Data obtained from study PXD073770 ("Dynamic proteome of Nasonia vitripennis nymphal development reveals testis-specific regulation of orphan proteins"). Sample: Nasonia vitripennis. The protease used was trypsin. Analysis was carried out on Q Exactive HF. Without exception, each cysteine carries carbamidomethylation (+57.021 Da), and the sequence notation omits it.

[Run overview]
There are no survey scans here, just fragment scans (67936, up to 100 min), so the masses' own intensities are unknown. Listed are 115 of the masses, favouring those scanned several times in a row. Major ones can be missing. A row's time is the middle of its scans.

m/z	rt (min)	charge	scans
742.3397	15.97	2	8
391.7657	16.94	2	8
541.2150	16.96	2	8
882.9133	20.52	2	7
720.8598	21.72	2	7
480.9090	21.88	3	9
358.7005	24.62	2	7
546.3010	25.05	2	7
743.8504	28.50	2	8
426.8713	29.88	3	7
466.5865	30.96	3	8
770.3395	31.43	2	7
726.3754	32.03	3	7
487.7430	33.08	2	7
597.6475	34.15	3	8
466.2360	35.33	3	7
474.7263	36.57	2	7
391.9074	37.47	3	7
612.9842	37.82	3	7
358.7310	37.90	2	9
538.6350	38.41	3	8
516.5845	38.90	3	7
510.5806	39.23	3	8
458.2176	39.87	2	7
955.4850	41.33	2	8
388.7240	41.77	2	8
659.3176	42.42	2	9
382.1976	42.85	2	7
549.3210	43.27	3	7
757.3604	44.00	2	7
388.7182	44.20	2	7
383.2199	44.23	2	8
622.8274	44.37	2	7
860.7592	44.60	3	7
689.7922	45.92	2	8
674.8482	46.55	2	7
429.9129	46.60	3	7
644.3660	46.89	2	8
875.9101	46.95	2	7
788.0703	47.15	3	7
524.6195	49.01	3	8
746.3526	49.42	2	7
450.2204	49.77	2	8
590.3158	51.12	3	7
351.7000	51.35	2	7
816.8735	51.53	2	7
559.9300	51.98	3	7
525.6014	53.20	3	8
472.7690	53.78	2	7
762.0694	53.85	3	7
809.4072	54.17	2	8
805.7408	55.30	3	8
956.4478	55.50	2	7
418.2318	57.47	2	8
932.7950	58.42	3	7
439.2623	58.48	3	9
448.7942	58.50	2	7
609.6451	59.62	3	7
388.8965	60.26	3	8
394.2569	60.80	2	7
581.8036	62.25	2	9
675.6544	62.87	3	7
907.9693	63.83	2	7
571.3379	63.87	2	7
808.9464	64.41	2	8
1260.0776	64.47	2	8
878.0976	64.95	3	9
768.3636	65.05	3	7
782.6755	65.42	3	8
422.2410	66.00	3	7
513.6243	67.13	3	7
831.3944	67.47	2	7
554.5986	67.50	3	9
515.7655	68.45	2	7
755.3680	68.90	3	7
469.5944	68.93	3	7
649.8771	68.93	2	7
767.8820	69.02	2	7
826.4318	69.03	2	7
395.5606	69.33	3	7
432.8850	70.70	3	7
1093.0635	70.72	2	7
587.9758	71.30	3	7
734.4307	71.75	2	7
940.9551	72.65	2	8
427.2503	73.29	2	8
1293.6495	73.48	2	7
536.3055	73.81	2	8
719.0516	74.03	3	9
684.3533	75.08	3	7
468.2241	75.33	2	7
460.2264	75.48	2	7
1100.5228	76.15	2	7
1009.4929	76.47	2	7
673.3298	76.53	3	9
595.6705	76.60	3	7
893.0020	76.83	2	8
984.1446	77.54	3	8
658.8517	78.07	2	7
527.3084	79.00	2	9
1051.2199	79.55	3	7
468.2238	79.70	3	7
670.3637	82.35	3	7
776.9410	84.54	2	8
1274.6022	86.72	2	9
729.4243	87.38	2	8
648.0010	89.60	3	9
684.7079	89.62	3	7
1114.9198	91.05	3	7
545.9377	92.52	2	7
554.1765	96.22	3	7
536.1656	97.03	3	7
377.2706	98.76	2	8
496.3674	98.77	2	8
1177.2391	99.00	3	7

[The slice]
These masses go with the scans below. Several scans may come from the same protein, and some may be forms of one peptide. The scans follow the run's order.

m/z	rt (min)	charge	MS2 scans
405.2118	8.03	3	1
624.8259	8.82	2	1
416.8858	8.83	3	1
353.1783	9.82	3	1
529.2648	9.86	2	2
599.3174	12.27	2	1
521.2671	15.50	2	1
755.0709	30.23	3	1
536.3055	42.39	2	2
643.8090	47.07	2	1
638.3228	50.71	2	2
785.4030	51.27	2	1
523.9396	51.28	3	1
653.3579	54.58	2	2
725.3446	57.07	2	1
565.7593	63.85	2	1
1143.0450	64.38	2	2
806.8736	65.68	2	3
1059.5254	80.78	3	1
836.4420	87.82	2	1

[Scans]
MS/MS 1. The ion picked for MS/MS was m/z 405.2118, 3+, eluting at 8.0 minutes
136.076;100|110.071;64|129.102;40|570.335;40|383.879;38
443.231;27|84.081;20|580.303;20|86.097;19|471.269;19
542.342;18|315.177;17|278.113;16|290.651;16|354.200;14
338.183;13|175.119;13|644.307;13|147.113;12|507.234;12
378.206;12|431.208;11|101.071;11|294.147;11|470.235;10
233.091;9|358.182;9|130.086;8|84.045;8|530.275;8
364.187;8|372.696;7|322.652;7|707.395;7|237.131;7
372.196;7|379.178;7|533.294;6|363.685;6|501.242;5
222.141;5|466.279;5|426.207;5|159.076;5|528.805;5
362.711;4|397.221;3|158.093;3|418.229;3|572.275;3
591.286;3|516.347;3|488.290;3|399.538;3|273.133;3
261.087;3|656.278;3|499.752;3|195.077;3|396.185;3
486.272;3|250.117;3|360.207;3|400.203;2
Identified fragments:
* 175.119 = y1 +R
* 379.178 = y3 +GM[Oxidation]
* 507.234 = y4 +Q
* 322.652 = y5++ +H
* 358.182 = b3 +RNS
* 471.269 = b4 +I
* 570.335 = b5 +V
* 707.395 = b6 +H
* 354.200 = b6++
* 418.229 = b7++ +Q
* 158.093 = y1-NH3
* 315.177 = y3-CH4SO
* 290.651 = y5-CH4SO++
* 542.342 = a5
* 383.879 = p-CH4SO+++
* 399.538 = p-NH3+++
* 84.045 = imm(Q-NH3)
* 86.097 = imm(L/I)
* 101.071 = imm(Q)
* 110.071 = imm(H)
Interpretation: RNSIVHQGM[Oxidation]R [firm]
From: Sodium/potassium-transporting ATPase subunit alpha (A0A7M7IQN1)

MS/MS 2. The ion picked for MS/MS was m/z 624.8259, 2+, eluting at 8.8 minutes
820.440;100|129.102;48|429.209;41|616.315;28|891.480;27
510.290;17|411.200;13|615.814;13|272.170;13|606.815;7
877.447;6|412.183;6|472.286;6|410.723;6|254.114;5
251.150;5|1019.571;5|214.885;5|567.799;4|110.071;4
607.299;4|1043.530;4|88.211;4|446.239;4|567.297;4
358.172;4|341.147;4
Identified fragments:
* 272.170 = y2 +PR
* 472.286 = y4 +TV
* 820.440 = y7 +PNH
* 410.723 = y7++
* 891.480 = y8 +A
* 446.239 = y8++
* 1019.571 = y9 +K
* 510.290 = y9++
* 567.799 = y10++ +D
* 358.172 = b3 +NDK
* 429.209 = b4 +A
* 341.147 = b3-NH3
* 411.200 = b4-H2O
* 412.183 = b4-NH3
* 615.814 = p-H2O++
* 616.315 = p-NH3++
* 110.071 = imm(H)
Interpretation: NDKAPNHTVPR [firm]
From: long-chain-fatty-acid--CoA ligase (100122465, A0A7M7H974)

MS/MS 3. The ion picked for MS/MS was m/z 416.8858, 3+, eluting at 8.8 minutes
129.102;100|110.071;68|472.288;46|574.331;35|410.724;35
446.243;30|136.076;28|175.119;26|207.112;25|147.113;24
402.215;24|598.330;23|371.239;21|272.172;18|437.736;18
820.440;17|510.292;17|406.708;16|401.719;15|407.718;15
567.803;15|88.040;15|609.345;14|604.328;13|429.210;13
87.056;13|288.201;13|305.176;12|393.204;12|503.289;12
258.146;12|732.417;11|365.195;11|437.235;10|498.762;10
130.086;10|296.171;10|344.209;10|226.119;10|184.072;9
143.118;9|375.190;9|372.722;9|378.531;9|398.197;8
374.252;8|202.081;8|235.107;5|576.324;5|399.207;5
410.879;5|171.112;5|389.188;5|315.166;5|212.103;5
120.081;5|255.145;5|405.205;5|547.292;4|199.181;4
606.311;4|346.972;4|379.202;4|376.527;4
The same neutral mass as scan 2, at another charge and at about the same time. Shared peaks include scan 2's b4, y2, y4, y7, y7++, y8++, y9++ and y10++.
Identified fragments:
* 175.119 = y1 +R
* 272.172 = y2 +P
* 371.239 = y3 +V
* 472.288 = y4 +T
* 609.345 = y5 +H
* 305.176 = y5++
* 820.440 = y7 +PN
* 410.724 = y7++
* 446.243 = y8++ +A
* 510.292 = y9++ +K
* 567.803 = y10++ +D
* 429.210 = b4
* 389.188 = b7++ +PNH
* 255.145 = y2-NH3
* 296.171 = y5-H2O++
* 401.719 = y7-H2O++
* 402.215 = y7-NH3++
* 437.235 = y8-H2O++
* 437.736 = y8-NH3++
* 87.056 = a1
* 202.081 = a2
* 410.879 = p-H2O+++
* 212.103 = int PN
* 315.166 = int DKA
* 88.040 = imm(D)
* 110.071 = imm(H)
Interpretation: NDKAPNHTVPR [firm]
From: long-chain-fatty-acid--CoA ligase (100122465, A0A7M7H974)

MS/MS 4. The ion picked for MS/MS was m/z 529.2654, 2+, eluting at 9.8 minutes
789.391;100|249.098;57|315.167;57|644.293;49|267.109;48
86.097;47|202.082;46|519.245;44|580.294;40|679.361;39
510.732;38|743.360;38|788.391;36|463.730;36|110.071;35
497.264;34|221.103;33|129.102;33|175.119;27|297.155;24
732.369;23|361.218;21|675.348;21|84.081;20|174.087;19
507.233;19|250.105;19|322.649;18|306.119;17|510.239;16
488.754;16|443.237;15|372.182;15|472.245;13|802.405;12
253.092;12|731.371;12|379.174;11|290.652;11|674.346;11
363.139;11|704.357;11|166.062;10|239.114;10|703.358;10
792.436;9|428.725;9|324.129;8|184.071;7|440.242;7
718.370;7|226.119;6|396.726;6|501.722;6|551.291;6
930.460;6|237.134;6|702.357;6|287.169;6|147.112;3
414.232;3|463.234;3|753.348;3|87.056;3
Relative to scan 1, this peptide measures about 156.10 Da lighter. Recurring here: that scan's y1, y3, y4 and y5++. Shifted by that mass: that scan's b3 to 202.082 (b2 here), b4 to 315.167 (b3 here), b5 to 414.232 (b4 here), b6 to 551.291 (b5 here).
Identified fragments:
* 175.119 = y1 +R
* 379.174 = y3 +GM[Oxidation]
* 507.233 = y4 +Q
* 644.293 = y5 +H
* 322.649 = y5++
* 743.360 = y6 +V
* 372.182 = y6++
* 428.725 = y7++ +I
* 472.245 = y8++ +S
* 202.082 = b2 +NS
* 315.167 = b3 +I
* 414.232 = b4 +V
* 551.291 = b5 +H
* 443.237 = y4-CH4SO
* 580.294 = y5-CH4SO
* 290.652 = y5-CH4SO++
* 679.361 = y6-CH4SO
* 396.726 = y7-CH4SO++
* 440.242 = y8-CH4SO++
* 463.234 = y8-H2O++
* 463.730 = y8-NH3++
* 184.071 = b2-H2O
* 297.155 = b3-H2O
* 718.370 = b7-H2O
* 87.056 = a1
* 174.087 = a2
* 287.169 = a3
* 497.264 = p-CH4SO++
* 237.134 = int VH
* 86.097 = imm(L/I)
* 110.071 = imm(H)
Interpretation: NSIVHQGM[Oxidation]R [firm]
From: Sodium/potassium-transporting ATPase subunit alpha (A0A7M7IQN1)
Probably co-isolated: EHGGPTDSVR, 2+, precursor 527.75. Ions: b2 267.109, b3 324.129, y3 361.218, y6 674.346, y7 731.371, y8 788.391

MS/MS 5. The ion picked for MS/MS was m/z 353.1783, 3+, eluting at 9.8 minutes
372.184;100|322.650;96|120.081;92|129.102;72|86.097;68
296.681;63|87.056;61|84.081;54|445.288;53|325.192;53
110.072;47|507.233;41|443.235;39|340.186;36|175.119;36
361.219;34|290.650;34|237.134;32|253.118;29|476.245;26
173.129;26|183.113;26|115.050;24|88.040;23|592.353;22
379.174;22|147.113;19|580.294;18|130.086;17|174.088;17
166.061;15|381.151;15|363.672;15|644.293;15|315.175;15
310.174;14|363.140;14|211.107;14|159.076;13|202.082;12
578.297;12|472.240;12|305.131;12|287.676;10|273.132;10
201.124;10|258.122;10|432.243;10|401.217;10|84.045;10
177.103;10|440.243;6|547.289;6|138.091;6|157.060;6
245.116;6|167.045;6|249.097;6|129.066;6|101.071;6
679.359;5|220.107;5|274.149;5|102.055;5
The same neutral mass as scan 4, in a different charge state and at about the same time. Shared peaks include scan 4's b2, y1, y3, y4, y5, y5++, y6++ and y8++.
Identified fragments:
* 175.119 = y1 +R
* 379.174 = y3 +GM[Oxidation]
* 507.233 = y4 +Q
* 644.293 = y5 +H
* 322.650 = y5++
* 372.184 = y6++ +V
* 472.240 = y8++ +SI
* 202.082 = b2 +NS
* 305.131 = y2-NH3
* 315.175 = y3-CH4SO
* 443.235 = y4-CH4SO
* 580.294 = y5-CH4SO
* 290.650 = y5-CH4SO++
* 679.359 = y6-CH4SO
* 340.186 = y6-CH4SO++
* 363.672 = y6-NH3++
* 440.243 = y8-CH4SO++
* 87.056 = a1
* 174.088 = a2
* 84.045 = imm(Q-NH3)
* 86.097 = imm(L/I)
* 101.071 = imm(Q)
* 110.072 = imm(H)
Interpretation: NSIVHQGM[Oxidation]R [firm]
From: Sodium/potassium-transporting ATPase subunit alpha (A0A7M7IQN1)

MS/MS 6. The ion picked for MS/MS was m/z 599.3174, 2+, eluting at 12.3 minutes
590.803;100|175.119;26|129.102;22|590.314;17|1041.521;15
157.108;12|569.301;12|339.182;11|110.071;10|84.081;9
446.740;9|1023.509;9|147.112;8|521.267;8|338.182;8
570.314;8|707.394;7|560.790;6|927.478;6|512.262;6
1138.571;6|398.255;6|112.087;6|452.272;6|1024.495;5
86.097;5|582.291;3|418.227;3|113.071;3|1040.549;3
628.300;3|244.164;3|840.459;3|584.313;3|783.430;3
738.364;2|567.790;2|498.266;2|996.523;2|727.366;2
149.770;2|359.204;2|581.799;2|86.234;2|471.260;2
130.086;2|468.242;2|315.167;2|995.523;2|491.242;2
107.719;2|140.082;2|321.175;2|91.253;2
Against scan 1, this peptide measures about 15.99 Da lighter. The peaks in common include scan 1's b4, b6, b7++ and y1. Shifted by that mass: that scan's y4 to 491.242.
Identified fragments:
* 175.119 = y1 +R
* 491.242 = y4 +QGM
* 628.300 = y5 +H
* 727.366 = y6 +V
* 840.459 = y7 +I
* 927.478 = y8 +S
* 1041.521 = y9 +N
* 521.267 = y9++
* 471.260 = b4
* 707.394 = b6 +VH
* 418.227 = b7++ +Q
* 446.740 = b8++ +G
* 1023.509 = b9 +M
* 512.262 = b9++
* 157.108 = y1-H2O
* 1024.495 = y9-NH3
* 995.523 = a9
* 590.314 = p-H2O++
* 590.803 = p-NH3++
* 315.167 = int NSI
* 86.097 = imm(L/I)
* 110.071 = imm(H)
* 112.087 = imm(R-NH3)
Interpretation: RNSIVHQGMR [firm]
From: Sodium/potassium-transporting ATPase subunit alpha (A0A7M7IQN1)

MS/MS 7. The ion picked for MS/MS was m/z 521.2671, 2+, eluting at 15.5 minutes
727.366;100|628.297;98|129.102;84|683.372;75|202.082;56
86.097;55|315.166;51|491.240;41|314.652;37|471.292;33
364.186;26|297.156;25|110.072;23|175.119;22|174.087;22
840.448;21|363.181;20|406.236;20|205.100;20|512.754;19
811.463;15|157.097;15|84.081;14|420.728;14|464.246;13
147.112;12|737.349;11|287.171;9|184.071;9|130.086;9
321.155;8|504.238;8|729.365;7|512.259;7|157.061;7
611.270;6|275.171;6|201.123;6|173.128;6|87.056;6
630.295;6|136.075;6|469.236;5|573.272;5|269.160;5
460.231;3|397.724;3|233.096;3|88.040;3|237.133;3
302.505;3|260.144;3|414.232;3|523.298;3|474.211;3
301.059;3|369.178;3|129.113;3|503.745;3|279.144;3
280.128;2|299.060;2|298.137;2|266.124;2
Against scan 5, this peptide measures about 15.99 Da lighter. Shared peaks include that scan's b2 and y1. Shifted by that mass, divided by the ion's charge: scan 5's y3 to 363.181, y4 to 491.240, y5 to 628.297, y5++ to 314.652, y6++ to 364.186.
Identified fragments:
* 175.119 = y1 +R
* 363.181 = y3 +GM
* 491.240 = y4 +Q
* 628.297 = y5 +H
* 314.652 = y5++
* 727.366 = y6 +V
* 364.186 = y6++
* 840.448 = y7 +I
* 420.728 = y7++
* 464.246 = y8++ +S
* 202.082 = b2 +NS
* 315.166 = b3 +I
* 414.232 = b4 +V
* 474.211 = y4-NH3
* 611.270 = y5-NH3
* 184.071 = b2-H2O
* 297.156 = b3-H2O
* 298.137 = b3-NH3
* 87.056 = a1
* 174.087 = a2
* 287.171 = a3
* 512.259 = p-H2O++
* 512.754 = p-NH3++
* 173.128 = int SI-CO
* 201.123 = int SI
* 237.133 = int VH
* 266.124 = int HQ
* 86.097 = imm(L/I)
* 110.072 = imm(H)
* 129.113 = imm(R)
Interpretation: NSIVHQGMR [firm]
From: Sodium/potassium-transporting ATPase subunit alpha (A0A7M7IQN1)

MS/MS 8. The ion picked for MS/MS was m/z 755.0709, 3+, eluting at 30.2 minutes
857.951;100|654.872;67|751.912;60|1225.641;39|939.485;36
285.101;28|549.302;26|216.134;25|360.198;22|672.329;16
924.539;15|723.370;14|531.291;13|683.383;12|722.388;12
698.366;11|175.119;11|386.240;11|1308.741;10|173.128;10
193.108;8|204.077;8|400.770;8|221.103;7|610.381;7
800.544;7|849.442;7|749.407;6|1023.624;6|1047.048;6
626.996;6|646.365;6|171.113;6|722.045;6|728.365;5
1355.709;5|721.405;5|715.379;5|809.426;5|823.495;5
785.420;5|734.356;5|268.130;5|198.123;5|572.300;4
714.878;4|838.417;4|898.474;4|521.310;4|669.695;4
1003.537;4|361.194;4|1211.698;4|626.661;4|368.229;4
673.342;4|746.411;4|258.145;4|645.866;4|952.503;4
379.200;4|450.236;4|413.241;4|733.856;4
Identified fragments:
* 175.119 = y1 +R
* 360.198 = y3 +GQ
* 728.365 = y7
* 683.383 = y13++
* 751.912 = y14++ +H
* 809.426 = y15++ +D
* 857.951 = y16++ +P
* 939.485 = y17++ +Y
* 1003.537 = y18++ +K
* 1047.048 = y19++ +S
* 698.366 = y19+++
* 722.045 = y20+++ +A
* 171.113 = b2 +VA
* 258.145 = b3 +S
* 386.240 = b4 +K
* 549.302 = b5 +Y
* 952.503 = b18++
* 849.442 = y16-NH3++
* 368.229 = b4-H2O
* 531.291 = b5-H2O
* 521.310 = a5
* 198.123 = int SK-H2O
* 216.134 = int SK
* 379.200 = int SKY
* 450.236 = int ASKY
Interpretation: VASKYPDHPALISRPGVDGQR [firm]
From: long-chain-fatty-acid--CoA ligase (100122465, A0A7M7H974)

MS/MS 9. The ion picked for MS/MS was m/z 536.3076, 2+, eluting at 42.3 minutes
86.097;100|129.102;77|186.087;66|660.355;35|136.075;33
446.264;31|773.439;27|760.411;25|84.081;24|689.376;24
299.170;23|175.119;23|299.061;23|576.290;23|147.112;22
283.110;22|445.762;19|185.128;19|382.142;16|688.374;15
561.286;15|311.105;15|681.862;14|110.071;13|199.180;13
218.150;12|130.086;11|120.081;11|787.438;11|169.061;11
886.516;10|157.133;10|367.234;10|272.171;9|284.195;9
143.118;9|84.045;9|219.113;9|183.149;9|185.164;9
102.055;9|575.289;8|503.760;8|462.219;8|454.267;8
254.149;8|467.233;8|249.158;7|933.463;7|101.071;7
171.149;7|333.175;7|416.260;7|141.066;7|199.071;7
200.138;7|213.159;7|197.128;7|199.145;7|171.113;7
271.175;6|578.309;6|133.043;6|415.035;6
Identified fragments:
* 147.112 = y1 +K
* 218.150 = y2 +A
* 333.175 = y3 +D
* 462.219 = y4 +E
* 561.286 = y5 +V
* 660.355 = y6 +V
* 773.439 = y7 +I
* 886.516 = y8 +I
* 186.087 = b2 +AN
* 299.170 = b3 +I
* 129.102 = y1-H2O
* 130.086 = y1-NH3
* 200.138 = y2-H2O
* 169.061 = b2-NH3
* 271.175 = a3
* 84.045 = imm(E-H2O)
* 84.081 = imm(K-NH3)
* 86.097 = imm(L/I)
* 102.055 = imm(E)
Interpretation: ANIIVVEDAK [firm]
From: long-chain-fatty-acid--CoA ligase (100122465, A0A7M7H974)
Probably co-isolated: M[Oxidation]YAICGAIR, 2+, precursor 535.76. Ions: y1 175.119, b2 311.105, b3 382.142, y4 416.260, y5 576.290, y6 689.376, y7 760.411

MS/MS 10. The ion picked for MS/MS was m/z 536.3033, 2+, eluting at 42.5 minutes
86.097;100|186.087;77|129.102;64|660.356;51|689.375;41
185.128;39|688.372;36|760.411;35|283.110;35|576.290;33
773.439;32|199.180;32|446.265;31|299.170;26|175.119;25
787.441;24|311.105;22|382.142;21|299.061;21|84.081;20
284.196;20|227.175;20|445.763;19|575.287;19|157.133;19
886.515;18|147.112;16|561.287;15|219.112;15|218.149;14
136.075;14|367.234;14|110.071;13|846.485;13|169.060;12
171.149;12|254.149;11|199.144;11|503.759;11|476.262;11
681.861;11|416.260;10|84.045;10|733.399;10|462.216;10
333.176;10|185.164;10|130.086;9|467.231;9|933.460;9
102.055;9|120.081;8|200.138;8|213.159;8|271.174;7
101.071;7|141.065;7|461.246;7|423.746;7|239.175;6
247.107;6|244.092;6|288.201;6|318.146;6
Same precursor as scan 9 and at about the same time. Shared peaks include that scan's y1, y2, y3, y4, y5, y6, y7 and y8.
Identified fragments:
* 147.112 = y1 +K
* 218.149 = y2 +A
* 333.176 = y3 +D
* 462.216 = y4 +E
* 561.287 = y5 +V
* 660.356 = y6 +V
* 773.439 = y7 +I
* 886.515 = y8 +I
* 186.087 = b2 +AN
* 299.170 = b3 +I
* 129.102 = y1-H2O
* 130.086 = y1-NH3
* 200.138 = y2-H2O
* 169.060 = b2-NH3
* 271.174 = a3
* 84.045 = imm(E-H2O)
* 84.081 = imm(K-NH3)
* 86.097 = imm(L/I)
* 102.055 = imm(E)
Interpretation: ANIIVVEDAK [firm]
From: long-chain-fatty-acid--CoA ligase (100122465, A0A7M7H974)
Probably co-isolated: M[Oxidation]YAICGAIR, 2+, precursor 535.76. Ions: y1 175.119, y2 288.201, b2 311.105, b3 382.142, y4 416.260, y5 576.290, y6 689.375, y7 760.411

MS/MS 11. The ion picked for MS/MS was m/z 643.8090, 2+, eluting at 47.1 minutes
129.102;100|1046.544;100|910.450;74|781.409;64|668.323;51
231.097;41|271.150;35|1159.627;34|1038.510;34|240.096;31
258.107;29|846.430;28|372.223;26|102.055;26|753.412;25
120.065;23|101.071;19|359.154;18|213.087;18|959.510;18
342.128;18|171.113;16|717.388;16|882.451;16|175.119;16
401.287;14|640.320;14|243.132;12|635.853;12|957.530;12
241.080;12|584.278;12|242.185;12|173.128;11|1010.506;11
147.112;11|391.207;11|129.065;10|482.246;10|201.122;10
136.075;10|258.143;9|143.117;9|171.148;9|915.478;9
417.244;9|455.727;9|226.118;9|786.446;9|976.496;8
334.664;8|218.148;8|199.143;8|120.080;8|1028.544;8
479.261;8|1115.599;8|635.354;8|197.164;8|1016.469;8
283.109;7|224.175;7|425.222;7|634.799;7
Identified fragments:
* 120.065 = y1 +T
* 1016.469 = y9
* 271.150 = b2 +RN
* 425.222 = b4 +PG
* 482.246 = b5 +G
* 668.323 = b6 +W
* 334.664 = b6++
* 781.409 = b7 +L
* 391.207 = b7++
* 910.450 = b8 +E
* 455.727 = b8++
* 1038.510 = b9 +Q
* 584.278 = b10++ +E
* 102.055 = y1-H2O
* 231.097 = y2-H2O
* 359.154 = y3-H2O
* 753.412 = a7
* 882.451 = a8
* 1010.506 = a9
* 634.799 = p-H2O++
* 101.071 = imm(Q)
Interpretation: RNPGGWLEQET [firm]
From: Sodium/potassium-transporting ATPase subunit alpha (A0A7M7IQN1)

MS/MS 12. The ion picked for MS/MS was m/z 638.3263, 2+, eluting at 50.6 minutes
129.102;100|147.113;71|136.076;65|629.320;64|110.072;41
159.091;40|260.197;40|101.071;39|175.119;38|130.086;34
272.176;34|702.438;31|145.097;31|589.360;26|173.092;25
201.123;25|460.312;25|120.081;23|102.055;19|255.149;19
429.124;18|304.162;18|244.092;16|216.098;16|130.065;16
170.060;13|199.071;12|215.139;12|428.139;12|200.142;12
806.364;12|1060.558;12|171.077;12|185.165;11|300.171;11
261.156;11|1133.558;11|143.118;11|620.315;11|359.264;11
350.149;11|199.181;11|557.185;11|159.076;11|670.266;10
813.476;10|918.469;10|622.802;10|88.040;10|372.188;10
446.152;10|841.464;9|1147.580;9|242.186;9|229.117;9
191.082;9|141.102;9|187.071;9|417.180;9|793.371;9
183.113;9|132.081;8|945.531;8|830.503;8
Identified fragments:
* 147.113 = y1 +K
* 260.197 = y2 +L
* 359.264 = y3 +V
* 460.312 = y4 +T
* 589.360 = y5 +E
* 702.438 = y6 +L
* 830.503 = y7 +Q
* 945.531 = y8 +D
* 1060.558 = y9 +D
* 1147.580 = y10 +S
* 216.098 = b2 +QS
* 446.152 = b4 +DD
* 129.102 = y1-H2O
* 130.086 = y1-NH3
* 242.186 = y2-H2O
* 813.476 = y7-NH3
* 199.071 = b2-NH3
* 428.139 = b4-H2O
* 429.124 = b4-NH3
* 557.185 = b5-NH3
* 670.266 = b6-NH3
* 101.071 = a1
* 629.320 = p-H2O++
* 88.040 = imm(D)
* 102.055 = imm(E)
Interpretation: QSDDQLETVLK [firm]
From: long-chain-fatty-acid--CoA ligase (100122465, A0A7M7H974)

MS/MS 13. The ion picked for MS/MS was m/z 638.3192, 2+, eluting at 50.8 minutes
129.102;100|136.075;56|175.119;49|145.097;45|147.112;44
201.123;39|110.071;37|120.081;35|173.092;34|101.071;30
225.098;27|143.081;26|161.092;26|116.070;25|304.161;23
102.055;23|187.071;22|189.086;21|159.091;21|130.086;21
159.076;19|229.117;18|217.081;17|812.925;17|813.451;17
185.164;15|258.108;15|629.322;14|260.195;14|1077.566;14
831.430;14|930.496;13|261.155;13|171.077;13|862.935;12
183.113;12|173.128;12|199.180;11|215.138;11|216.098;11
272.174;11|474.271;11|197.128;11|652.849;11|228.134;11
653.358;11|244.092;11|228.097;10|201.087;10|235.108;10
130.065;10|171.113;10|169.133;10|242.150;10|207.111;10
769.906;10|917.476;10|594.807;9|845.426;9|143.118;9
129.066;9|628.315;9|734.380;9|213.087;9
Same precursor as scan 12 and at about the same time. The peaks in common include scan 12's b2, y1 and y2.
Identified fragments:
* 147.112 = y1 +K
* 260.195 = y2 +L
* 216.098 = b2 +QS
* 129.102 = y1-H2O
* 130.086 = y1-NH3
* 101.071 = a1
* 629.322 = p-H2O++
* 102.055 = imm(E)
Interpretation: QSDDQLETVLK [tentative]
From: long-chain-fatty-acid--CoA ligase (100122465, A0A7M7H974), if the peptide is right

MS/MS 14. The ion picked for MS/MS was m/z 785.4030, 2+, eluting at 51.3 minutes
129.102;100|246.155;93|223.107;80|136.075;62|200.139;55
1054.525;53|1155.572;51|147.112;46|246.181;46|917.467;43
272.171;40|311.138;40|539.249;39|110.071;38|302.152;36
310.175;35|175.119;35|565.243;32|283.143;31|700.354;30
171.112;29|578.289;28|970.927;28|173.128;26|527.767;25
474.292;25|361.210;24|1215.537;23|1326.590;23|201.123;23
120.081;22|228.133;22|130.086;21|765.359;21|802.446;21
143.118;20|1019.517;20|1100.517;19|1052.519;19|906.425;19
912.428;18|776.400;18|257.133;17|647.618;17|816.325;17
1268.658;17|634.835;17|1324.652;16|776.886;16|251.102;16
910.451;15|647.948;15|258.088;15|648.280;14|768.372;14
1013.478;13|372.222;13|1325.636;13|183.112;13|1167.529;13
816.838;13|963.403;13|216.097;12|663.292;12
Identified fragments:
* 175.119 = y1 +R
* 246.155 = y2 +A
* 802.446 = y7
* 917.467 = y8 +D
* 1054.525 = y9 +H
* 527.767 = y9++
* 1155.572 = y10 +T
* 578.289 = y10++
* 1268.658 = y11 +L
* 634.835 = y11++
* 700.354 = y12++ +M
* 171.112 = b2 +AV
* 302.152 = b3 +M
* 768.372 = b7
* 1324.652 = b12
* 143.118 = a2
* 776.400 = p-H2O++
* 776.886 = p-NH3++
* 110.071 = imm(H)
Interpretation: AVMLTHDNLLTDAR [firm]
From: long-chain-fatty-acid--CoA ligase (100122465, A0A7M7H974)
Probably co-isolated: NLQDSTFSISEDSK, 2+, precursor 785.87. Ions: y1 147.112, b2 228.133, y5 565.243, y7 765.359, y8 912.428, y9 1013.478, y11 1215.537

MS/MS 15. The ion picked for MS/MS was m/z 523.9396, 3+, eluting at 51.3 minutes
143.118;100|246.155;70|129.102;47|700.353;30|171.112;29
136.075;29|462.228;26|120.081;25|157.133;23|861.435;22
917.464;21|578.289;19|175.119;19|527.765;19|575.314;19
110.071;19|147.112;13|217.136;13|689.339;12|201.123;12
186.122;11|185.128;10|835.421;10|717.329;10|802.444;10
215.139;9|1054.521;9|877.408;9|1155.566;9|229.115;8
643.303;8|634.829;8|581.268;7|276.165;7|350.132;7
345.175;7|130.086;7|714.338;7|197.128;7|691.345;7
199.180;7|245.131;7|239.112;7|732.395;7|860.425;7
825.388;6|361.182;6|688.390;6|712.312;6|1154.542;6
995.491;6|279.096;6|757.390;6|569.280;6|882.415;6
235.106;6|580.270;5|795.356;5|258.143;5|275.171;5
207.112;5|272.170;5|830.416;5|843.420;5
The same neutral mass as scan 14, at another charge and at about the same time. Recurring here: that scan's y7, y8, y9, y9++, y10, y10++, y11++ and y12++.
Identified fragments:
* 175.119 = y1 +R
* 246.155 = y2 +A
* 361.182 = y3 +D
* 462.228 = y4 +T
* 575.314 = y5 +L
* 688.390 = y6 +L
* 802.444 = y7 +N
* 917.464 = y8 +D
* 1054.521 = y9 +H
* 527.765 = y9++
* 1155.566 = y10 +T
* 578.289 = y10++
* 634.829 = y11++ +L
* 700.353 = y12++ +M
* 171.112 = b2 +AV
* 882.415 = b8
* 995.491 = b9 +L
* 569.280 = y10-H2O++
* 691.345 = y12-H2O++
* 689.339 = b13-H2O++
* 143.118 = a2
* 197.128 = int LT-H2O
* 215.139 = int LT
* 217.136 = int ML-CO
* 239.112 = int TH
* 245.131 = int ML
* 110.071 = imm(H)
Interpretation: AVMLTHDNLLTDAR [firm]
From: long-chain-fatty-acid--CoA ligase (100122465, A0A7M7H974)

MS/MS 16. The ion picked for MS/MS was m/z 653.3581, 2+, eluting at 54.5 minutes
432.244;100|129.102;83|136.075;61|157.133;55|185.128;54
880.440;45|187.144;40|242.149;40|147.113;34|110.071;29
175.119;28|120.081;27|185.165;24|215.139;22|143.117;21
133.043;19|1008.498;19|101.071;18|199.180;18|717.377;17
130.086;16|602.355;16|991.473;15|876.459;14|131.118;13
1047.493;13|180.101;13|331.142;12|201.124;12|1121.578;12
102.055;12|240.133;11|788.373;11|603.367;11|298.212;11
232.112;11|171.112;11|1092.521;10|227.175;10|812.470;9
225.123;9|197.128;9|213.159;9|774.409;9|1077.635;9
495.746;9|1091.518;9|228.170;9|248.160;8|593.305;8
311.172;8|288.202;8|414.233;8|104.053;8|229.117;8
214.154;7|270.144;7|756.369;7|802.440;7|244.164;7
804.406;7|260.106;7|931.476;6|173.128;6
Identified fragments:
* 147.113 = y1 +K
* 248.160 = y2 +T
* 432.244 = y4 +PS
* 602.355 = y6 +GI
* 717.377 = y7 +D
* 880.440 = y8 +Y
* 1008.498 = y9 +Q
* 1121.578 = y10 +I
* 185.128 = b2 +AI
* 298.212 = b3 +I
* 129.102 = y1-H2O
* 130.086 = y1-NH3
* 414.233 = y4-H2O
* 991.473 = y9-NH3
* 495.746 = y9-H2O++
* 157.133 = a2
* 143.117 = int GI-CO
* 171.112 = int GI
* 199.180 = int II-CO
* 214.154 = int IQ-CO
* 227.175 = int II
* 242.149 = int IQ
* 101.071 = imm(Q)
* 136.075 = imm(Y)
Interpretation: AIIQYDGIPSTK [firm]
From: long-chain-fatty-acid--CoA ligase (100122465, A0A7M7H974)

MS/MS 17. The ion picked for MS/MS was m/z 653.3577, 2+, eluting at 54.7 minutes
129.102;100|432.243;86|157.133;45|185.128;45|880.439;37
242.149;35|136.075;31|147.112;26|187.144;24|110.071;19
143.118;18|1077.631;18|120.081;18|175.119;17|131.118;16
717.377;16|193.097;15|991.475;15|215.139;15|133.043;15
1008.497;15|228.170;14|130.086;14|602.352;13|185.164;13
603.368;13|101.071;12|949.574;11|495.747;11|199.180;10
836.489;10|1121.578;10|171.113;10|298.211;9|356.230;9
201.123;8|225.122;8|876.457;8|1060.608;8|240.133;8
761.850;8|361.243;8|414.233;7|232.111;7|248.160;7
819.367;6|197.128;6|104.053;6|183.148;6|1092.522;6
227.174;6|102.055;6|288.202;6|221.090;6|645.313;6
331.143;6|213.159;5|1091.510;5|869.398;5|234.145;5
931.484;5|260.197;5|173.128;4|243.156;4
Same precursor as scan 16 and at about the same time. Recurring here: scan 16's y1, y2, y4, y6, y7, y8, y9 and y10.
Identified fragments:
* 147.112 = y1 +K
* 248.160 = y2 +T
* 432.243 = y4 +PS
* 602.352 = y6 +GI
* 717.377 = y7 +D
* 880.439 = y8 +Y
* 1008.497 = y9 +Q
* 1121.578 = y10 +I
* 185.128 = b2 +AI
* 298.211 = b3 +I
* 129.102 = y1-H2O
* 130.086 = y1-NH3
* 414.233 = y4-H2O
* 991.475 = y9-NH3
* 495.747 = y9-H2O++
* 157.133 = a2
* 143.118 = int GI-CO
* 171.113 = int GI
* 199.180 = int II-CO
* 227.174 = int II
* 242.149 = int IQ
* 101.071 = imm(Q)
* 136.075 = imm(Y)
Interpretation: AIIQYDGIPSTK [firm]
From: long-chain-fatty-acid--CoA ligase (100122465, A0A7M7H974)
Probably co-isolated: VKQLTNFITLK, 2+, precursor 652.90. Ions: b2 228.170, y2 260.197, b3 356.230, y3 361.243, y7 836.489, y8 949.574, y9 1077.631

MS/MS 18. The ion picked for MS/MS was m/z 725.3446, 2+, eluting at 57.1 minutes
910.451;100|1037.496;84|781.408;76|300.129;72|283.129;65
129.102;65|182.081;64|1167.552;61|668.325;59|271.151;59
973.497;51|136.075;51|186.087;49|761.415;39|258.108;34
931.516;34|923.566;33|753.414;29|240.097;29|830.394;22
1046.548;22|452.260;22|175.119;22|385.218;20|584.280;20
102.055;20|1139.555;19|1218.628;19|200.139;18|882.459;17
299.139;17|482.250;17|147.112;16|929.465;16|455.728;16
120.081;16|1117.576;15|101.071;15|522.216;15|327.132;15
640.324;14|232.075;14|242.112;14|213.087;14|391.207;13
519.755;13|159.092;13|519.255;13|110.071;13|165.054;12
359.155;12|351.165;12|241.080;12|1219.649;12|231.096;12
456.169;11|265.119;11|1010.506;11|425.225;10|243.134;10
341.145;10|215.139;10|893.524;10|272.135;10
Relative to scan 11, the neutral mass is about 163.07 Da heavier. Recurring here: scan 11's b4, b5, b6, b7, b7++, b8, b8++ and b10++. Moved by the same mass: that scan's y1 to 283.129 (y2 here).
Identified fragments:
* 182.081 = y1 +Y
* 283.129 = y2 +T
* 271.151 = b2 +RN
* 425.225 = b4 +PG
* 482.250 = b5 +G
* 668.325 = b6 +W
* 781.408 = b7 +L
* 391.207 = b7++
* 910.451 = b8 +E
* 455.728 = b8++
* 519.755 = b9++ +Q
* 1167.552 = b10 +E
* 584.280 = b10++
* 265.119 = y2-H2O
* 522.216 = y4-H2O
* 753.414 = a7
* 882.459 = a8
* 1139.555 = a10
* 341.145 = int QET-H2O
* 359.155 = int QET
* 101.071 = imm(Q)
* 102.055 = imm(E)
* 136.075 = imm(Y)
* 159.092 = imm(W)
Interpretation: RNPGGWLEQETY [firm]
From: Sodium/potassium-transporting ATPase subunit alpha (A0A7M7IQN1)

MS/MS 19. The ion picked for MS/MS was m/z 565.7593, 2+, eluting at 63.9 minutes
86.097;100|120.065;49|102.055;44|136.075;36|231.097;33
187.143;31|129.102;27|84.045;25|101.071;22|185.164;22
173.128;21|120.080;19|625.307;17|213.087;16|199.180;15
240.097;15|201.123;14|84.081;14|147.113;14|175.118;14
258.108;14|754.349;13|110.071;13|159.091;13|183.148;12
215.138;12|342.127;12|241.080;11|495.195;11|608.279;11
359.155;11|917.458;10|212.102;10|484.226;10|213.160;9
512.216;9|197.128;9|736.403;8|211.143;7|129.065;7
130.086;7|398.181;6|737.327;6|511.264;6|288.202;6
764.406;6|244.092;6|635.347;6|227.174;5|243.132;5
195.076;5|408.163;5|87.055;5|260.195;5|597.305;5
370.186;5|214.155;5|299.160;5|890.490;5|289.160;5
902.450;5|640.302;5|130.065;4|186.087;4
Against scan 11, the neutral mass is about 156.10 Da lighter. Recurring here: that scan's y1. Moved by the same mass: that scan's b7 to 625.307 (b6 here), b8 to 754.349 (b7 here).
Identified fragments:
* 120.065 = y1 +T
* 212.102 = b2 +NP
* 625.307 = b6
* 754.349 = b7 +E
* 102.055 = y1-H2O
* 231.097 = y2-H2O
* 359.155 = y3-H2O
* 195.076 = b2-NH3
* 495.195 = b5-NH3
* 608.279 = b6-NH3
* 737.327 = b7-NH3
* 87.055 = a1
* 398.181 = int PGGW
* 511.264 = int PGGWL
* 640.302 = int PGGWLE
* 84.045 = imm(E-H2O)
* 86.097 = imm(L/I)
* 101.071 = imm(Q)
* 159.091 = imm(W)
Interpretation: NPGGWLEQET [firm]
From: Sodium/potassium-transporting ATPase subunit alpha (A0A7M7IQN1)

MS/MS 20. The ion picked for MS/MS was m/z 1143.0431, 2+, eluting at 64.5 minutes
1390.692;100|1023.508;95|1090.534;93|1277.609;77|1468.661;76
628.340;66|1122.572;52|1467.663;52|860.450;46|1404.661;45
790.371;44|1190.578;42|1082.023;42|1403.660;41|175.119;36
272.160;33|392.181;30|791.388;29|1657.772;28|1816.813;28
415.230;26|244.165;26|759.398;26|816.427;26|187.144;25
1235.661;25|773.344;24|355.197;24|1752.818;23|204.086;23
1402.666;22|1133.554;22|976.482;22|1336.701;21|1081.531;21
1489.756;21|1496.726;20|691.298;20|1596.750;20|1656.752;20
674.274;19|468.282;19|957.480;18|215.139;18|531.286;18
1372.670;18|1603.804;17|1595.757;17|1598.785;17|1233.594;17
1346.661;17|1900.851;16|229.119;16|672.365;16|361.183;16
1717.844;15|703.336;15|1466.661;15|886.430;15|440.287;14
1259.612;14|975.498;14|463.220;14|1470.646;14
Identified fragments:
* 244.165 = y2 +PK
* 415.230 = y4 +GN
* 672.365 = y7 +GTV
* 759.398 = y8 +S
* 860.450 = y9 +T
* 1023.508 = y10 +Y
* 1122.572 = y11 +V
* 1235.661 = y12 +L
* 1336.701 = y13 +T
* 1496.726 = y14 +C
* 1656.752 = y15 +C
* 1900.851 = y17 +N[Deamidated]E
* 215.139 = b2 +TI
* 272.160 = b3 +G
* 187.144 = a2
Interpretation: TIGIN[Deamidated]ECCTLVYTSGTVGNPK [fair] / TIGINECCTLVYTSGTVGNPK picked at isotope +1 [speculative]
From: long-chain-fatty-acid--CoA ligase (100122465, A0A7M7H974)

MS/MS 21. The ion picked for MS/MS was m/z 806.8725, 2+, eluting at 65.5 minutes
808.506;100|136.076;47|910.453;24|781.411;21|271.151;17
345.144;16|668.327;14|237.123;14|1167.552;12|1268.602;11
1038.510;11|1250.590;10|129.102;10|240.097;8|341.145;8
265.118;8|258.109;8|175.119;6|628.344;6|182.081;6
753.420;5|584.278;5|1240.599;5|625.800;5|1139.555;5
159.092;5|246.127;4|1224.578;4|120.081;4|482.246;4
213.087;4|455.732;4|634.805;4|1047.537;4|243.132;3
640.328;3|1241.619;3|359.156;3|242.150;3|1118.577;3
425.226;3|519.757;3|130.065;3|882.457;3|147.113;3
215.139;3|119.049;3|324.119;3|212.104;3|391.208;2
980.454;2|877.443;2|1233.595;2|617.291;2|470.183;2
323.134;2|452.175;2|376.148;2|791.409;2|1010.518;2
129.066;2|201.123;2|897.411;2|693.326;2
Against scan 18, this peptide measures about 163.06 Da heavier. The peaks in common include that scan's b7, b7++, b8, b8++, b9++, b10, b10++ and y1.
Identified fragments:
* 182.081 = y1 +Y
* 345.144 = y2 +Y
* 271.151 = b2 +RN
* 425.226 = b4 +PG
* 482.246 = b5 +G
* 668.327 = b6 +W
* 781.411 = b7 +L
* 391.208 = b7++
* 910.453 = b8 +E
* 455.732 = b8++
* 1038.510 = b9 +Q
* 519.757 = b9++
* 1167.552 = b10 +E
* 584.278 = b10++
* 1268.602 = b11 +T
* 634.805 = b11++
* 1250.590 = b11-H2O
* 625.800 = b11-H2O++
* 640.328 = a6
* 753.420 = a7
* 882.457 = a8
* 1010.518 = a9
* 1139.555 = a10
* 1240.599 = a11
* 212.104 = int NP
* 215.139 = int LE-CO
* 237.123 = int TY-CO
* 240.097 = int EQ-H2O
* 243.132 = int LE
* 258.109 = int EQ
* 265.118 = int TY
* 341.145 = int QET-H2O
* 359.156 = int QET
* 136.076 = imm(Y)
* 159.092 = imm(W)
Interpretation: RNPGGWLEQETYY [firm]
From: Sodium/potassium-transporting ATPase subunit alpha (A0A7M7IQN1)

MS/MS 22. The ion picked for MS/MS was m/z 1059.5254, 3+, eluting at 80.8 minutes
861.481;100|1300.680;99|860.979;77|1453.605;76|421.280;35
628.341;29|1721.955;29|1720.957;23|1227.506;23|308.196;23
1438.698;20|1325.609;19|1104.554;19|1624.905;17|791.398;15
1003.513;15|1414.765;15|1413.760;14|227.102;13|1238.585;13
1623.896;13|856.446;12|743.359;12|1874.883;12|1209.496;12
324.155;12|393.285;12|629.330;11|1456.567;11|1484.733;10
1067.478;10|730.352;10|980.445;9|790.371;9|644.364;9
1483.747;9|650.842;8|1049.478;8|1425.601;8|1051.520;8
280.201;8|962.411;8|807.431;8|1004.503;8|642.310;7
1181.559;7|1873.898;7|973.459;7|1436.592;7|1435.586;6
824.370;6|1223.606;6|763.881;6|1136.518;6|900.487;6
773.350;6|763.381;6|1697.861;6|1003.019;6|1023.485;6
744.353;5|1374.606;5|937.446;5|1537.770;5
Identified fragments: -
Interpretation: no reliable match

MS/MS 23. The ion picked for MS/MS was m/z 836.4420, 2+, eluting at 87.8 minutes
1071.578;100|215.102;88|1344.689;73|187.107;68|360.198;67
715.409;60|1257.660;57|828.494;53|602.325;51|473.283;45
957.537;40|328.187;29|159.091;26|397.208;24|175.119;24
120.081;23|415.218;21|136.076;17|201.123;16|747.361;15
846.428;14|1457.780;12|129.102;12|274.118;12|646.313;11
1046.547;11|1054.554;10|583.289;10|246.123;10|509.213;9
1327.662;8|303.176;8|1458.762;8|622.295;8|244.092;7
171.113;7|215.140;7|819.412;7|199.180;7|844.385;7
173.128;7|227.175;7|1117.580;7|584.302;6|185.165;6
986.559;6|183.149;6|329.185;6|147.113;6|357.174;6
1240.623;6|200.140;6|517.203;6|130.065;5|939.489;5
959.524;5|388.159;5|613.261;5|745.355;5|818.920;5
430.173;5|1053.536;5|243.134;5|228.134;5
Identified fragments:
* 175.119 = y1 +R
* 303.176 = y2 +Q
* 360.198 = y3 +G
* 473.283 = y4 +I
* 602.325 = y5 +E
* 715.409 = y6 +L
* 828.494 = y7 +L
* 957.537 = y8 +E
* 1071.578 = y9 +N
* 1257.660 = y10 +W
* 1344.689 = y11 +S
* 1457.780 = y12 +L
* 215.102 = b2 +DV
* 328.187 = b3 +L
* 415.218 = b4 +S
* 844.385 = b7 +WNE
* 1054.554 = y9-NH3
* 1240.623 = y10-NH3
* 1327.662 = y11-NH3
* 397.208 = b4-H2O
* 583.289 = b5-H2O
* 187.107 = a2
* 171.113 = int IG
* 173.128 = int LS-CO
* 199.180 = int LL-CO
* 201.123 = int LS
* 215.140 = int EL-CO
* 227.175 = int LL
* 243.134 = int EL
* 244.092 = int NE
* 246.123 = int SW-CO
* 274.118 = int SW
* 357.174 = int NEL
* 388.159 = int SWN
* 430.173 = int WNE
* 517.203 = int SWNE
* 159.091 = imm(W)
Interpretation: DVLSWNELLEIGQR [firm]
From: long-chain-fatty-acid--CoA ligase (100122465, A0A7M7H974)

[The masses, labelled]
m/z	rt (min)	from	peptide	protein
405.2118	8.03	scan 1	RNSIVHQGM[Oxidation]R	Sodium/potassium-transporting ATPase subunit alpha (A0A7M7IQN1)
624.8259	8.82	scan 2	NDKAPNHTVPR	long-chain-fatty-acid--CoA ligase (A0A7M7H974)
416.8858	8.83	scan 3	NDKAPNHTVPR	long-chain-fatty-acid--CoA ligase (A0A7M7H974)
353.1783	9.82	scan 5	NSIVHQGM[Oxidation]R	Sodium/potassium-transporting ATPase subunit alpha (A0A7M7IQN1)
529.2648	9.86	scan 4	NSIVHQGM[Oxidation]R	Sodium/potassium-transporting ATPase subunit alpha (A0A7M7IQN1)
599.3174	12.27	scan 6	RNSIVHQGMR	Sodium/potassium-transporting ATPase subunit alpha (A0A7M7IQN1)
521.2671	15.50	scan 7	NSIVHQGMR	Sodium/potassium-transporting ATPase subunit alpha (A0A7M7IQN1)
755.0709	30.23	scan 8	VASKYPDHPALISRPGVDGQR	long-chain-fatty-acid--CoA ligase (A0A7M7H974)
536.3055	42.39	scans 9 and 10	ANIIVVEDAK	long-chain-fatty-acid--CoA ligase (A0A7M7H974)
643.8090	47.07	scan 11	RNPGGWLEQET	Sodium/potassium-transporting ATPase subunit alpha (A0A7M7IQN1)
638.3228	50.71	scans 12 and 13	QSDDQLETVLK	long-chain-fatty-acid--CoA ligase (A0A7M7H974)
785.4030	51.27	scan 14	AVMLTHDNLLTDAR	long-chain-fatty-acid--CoA ligase (A0A7M7H974)
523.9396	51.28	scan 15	AVMLTHDNLLTDAR	long-chain-fatty-acid--CoA ligase (A0A7M7H974)
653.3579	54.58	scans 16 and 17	AIIQYDGIPSTK	long-chain-fatty-acid--CoA ligase (A0A7M7H974)
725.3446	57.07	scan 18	RNPGGWLEQETY	Sodium/potassium-transporting ATPase subunit alpha (A0A7M7IQN1)
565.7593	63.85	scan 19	NPGGWLEQET	Sodium/potassium-transporting ATPase subunit alpha (A0A7M7IQN1)
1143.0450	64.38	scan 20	TIGIN[Deamidated]ECCTLVYTSGTVGNPK (uncertain)	long-chain-fatty-acid--CoA ligase (A0A7M7H974)
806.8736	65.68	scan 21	RNPGGWLEQETYY	Sodium/potassium-transporting ATPase subunit alpha (A0A7M7IQN1)
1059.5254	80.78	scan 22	not assigned	-
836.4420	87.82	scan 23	DVLSWNELLEIGQR	long-chain-fatty-acid--CoA ligase (A0A7M7H974)

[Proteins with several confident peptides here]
- Scans 1, 4, 5, 6, 7, 11, 18, 19 and 21: 6 peptides of Sodium/potassium-transporting ATPase subunit alpha (A0A7M7IQN1). These scans cover residues 962-971 and 1032-1044 of its 1044 residues.
- Scans 2, 3, 8, 9, 10, 12, 14, 15, 16, 17, 20 and 23: 8 peptides of long-chain-fatty-acid--CoA ligase (100122465, A0A7M7H974). These scans cover residues 44-54, 108-128, 203-212 and 229-300 of its 716 residues. Scan 13 may belong here too.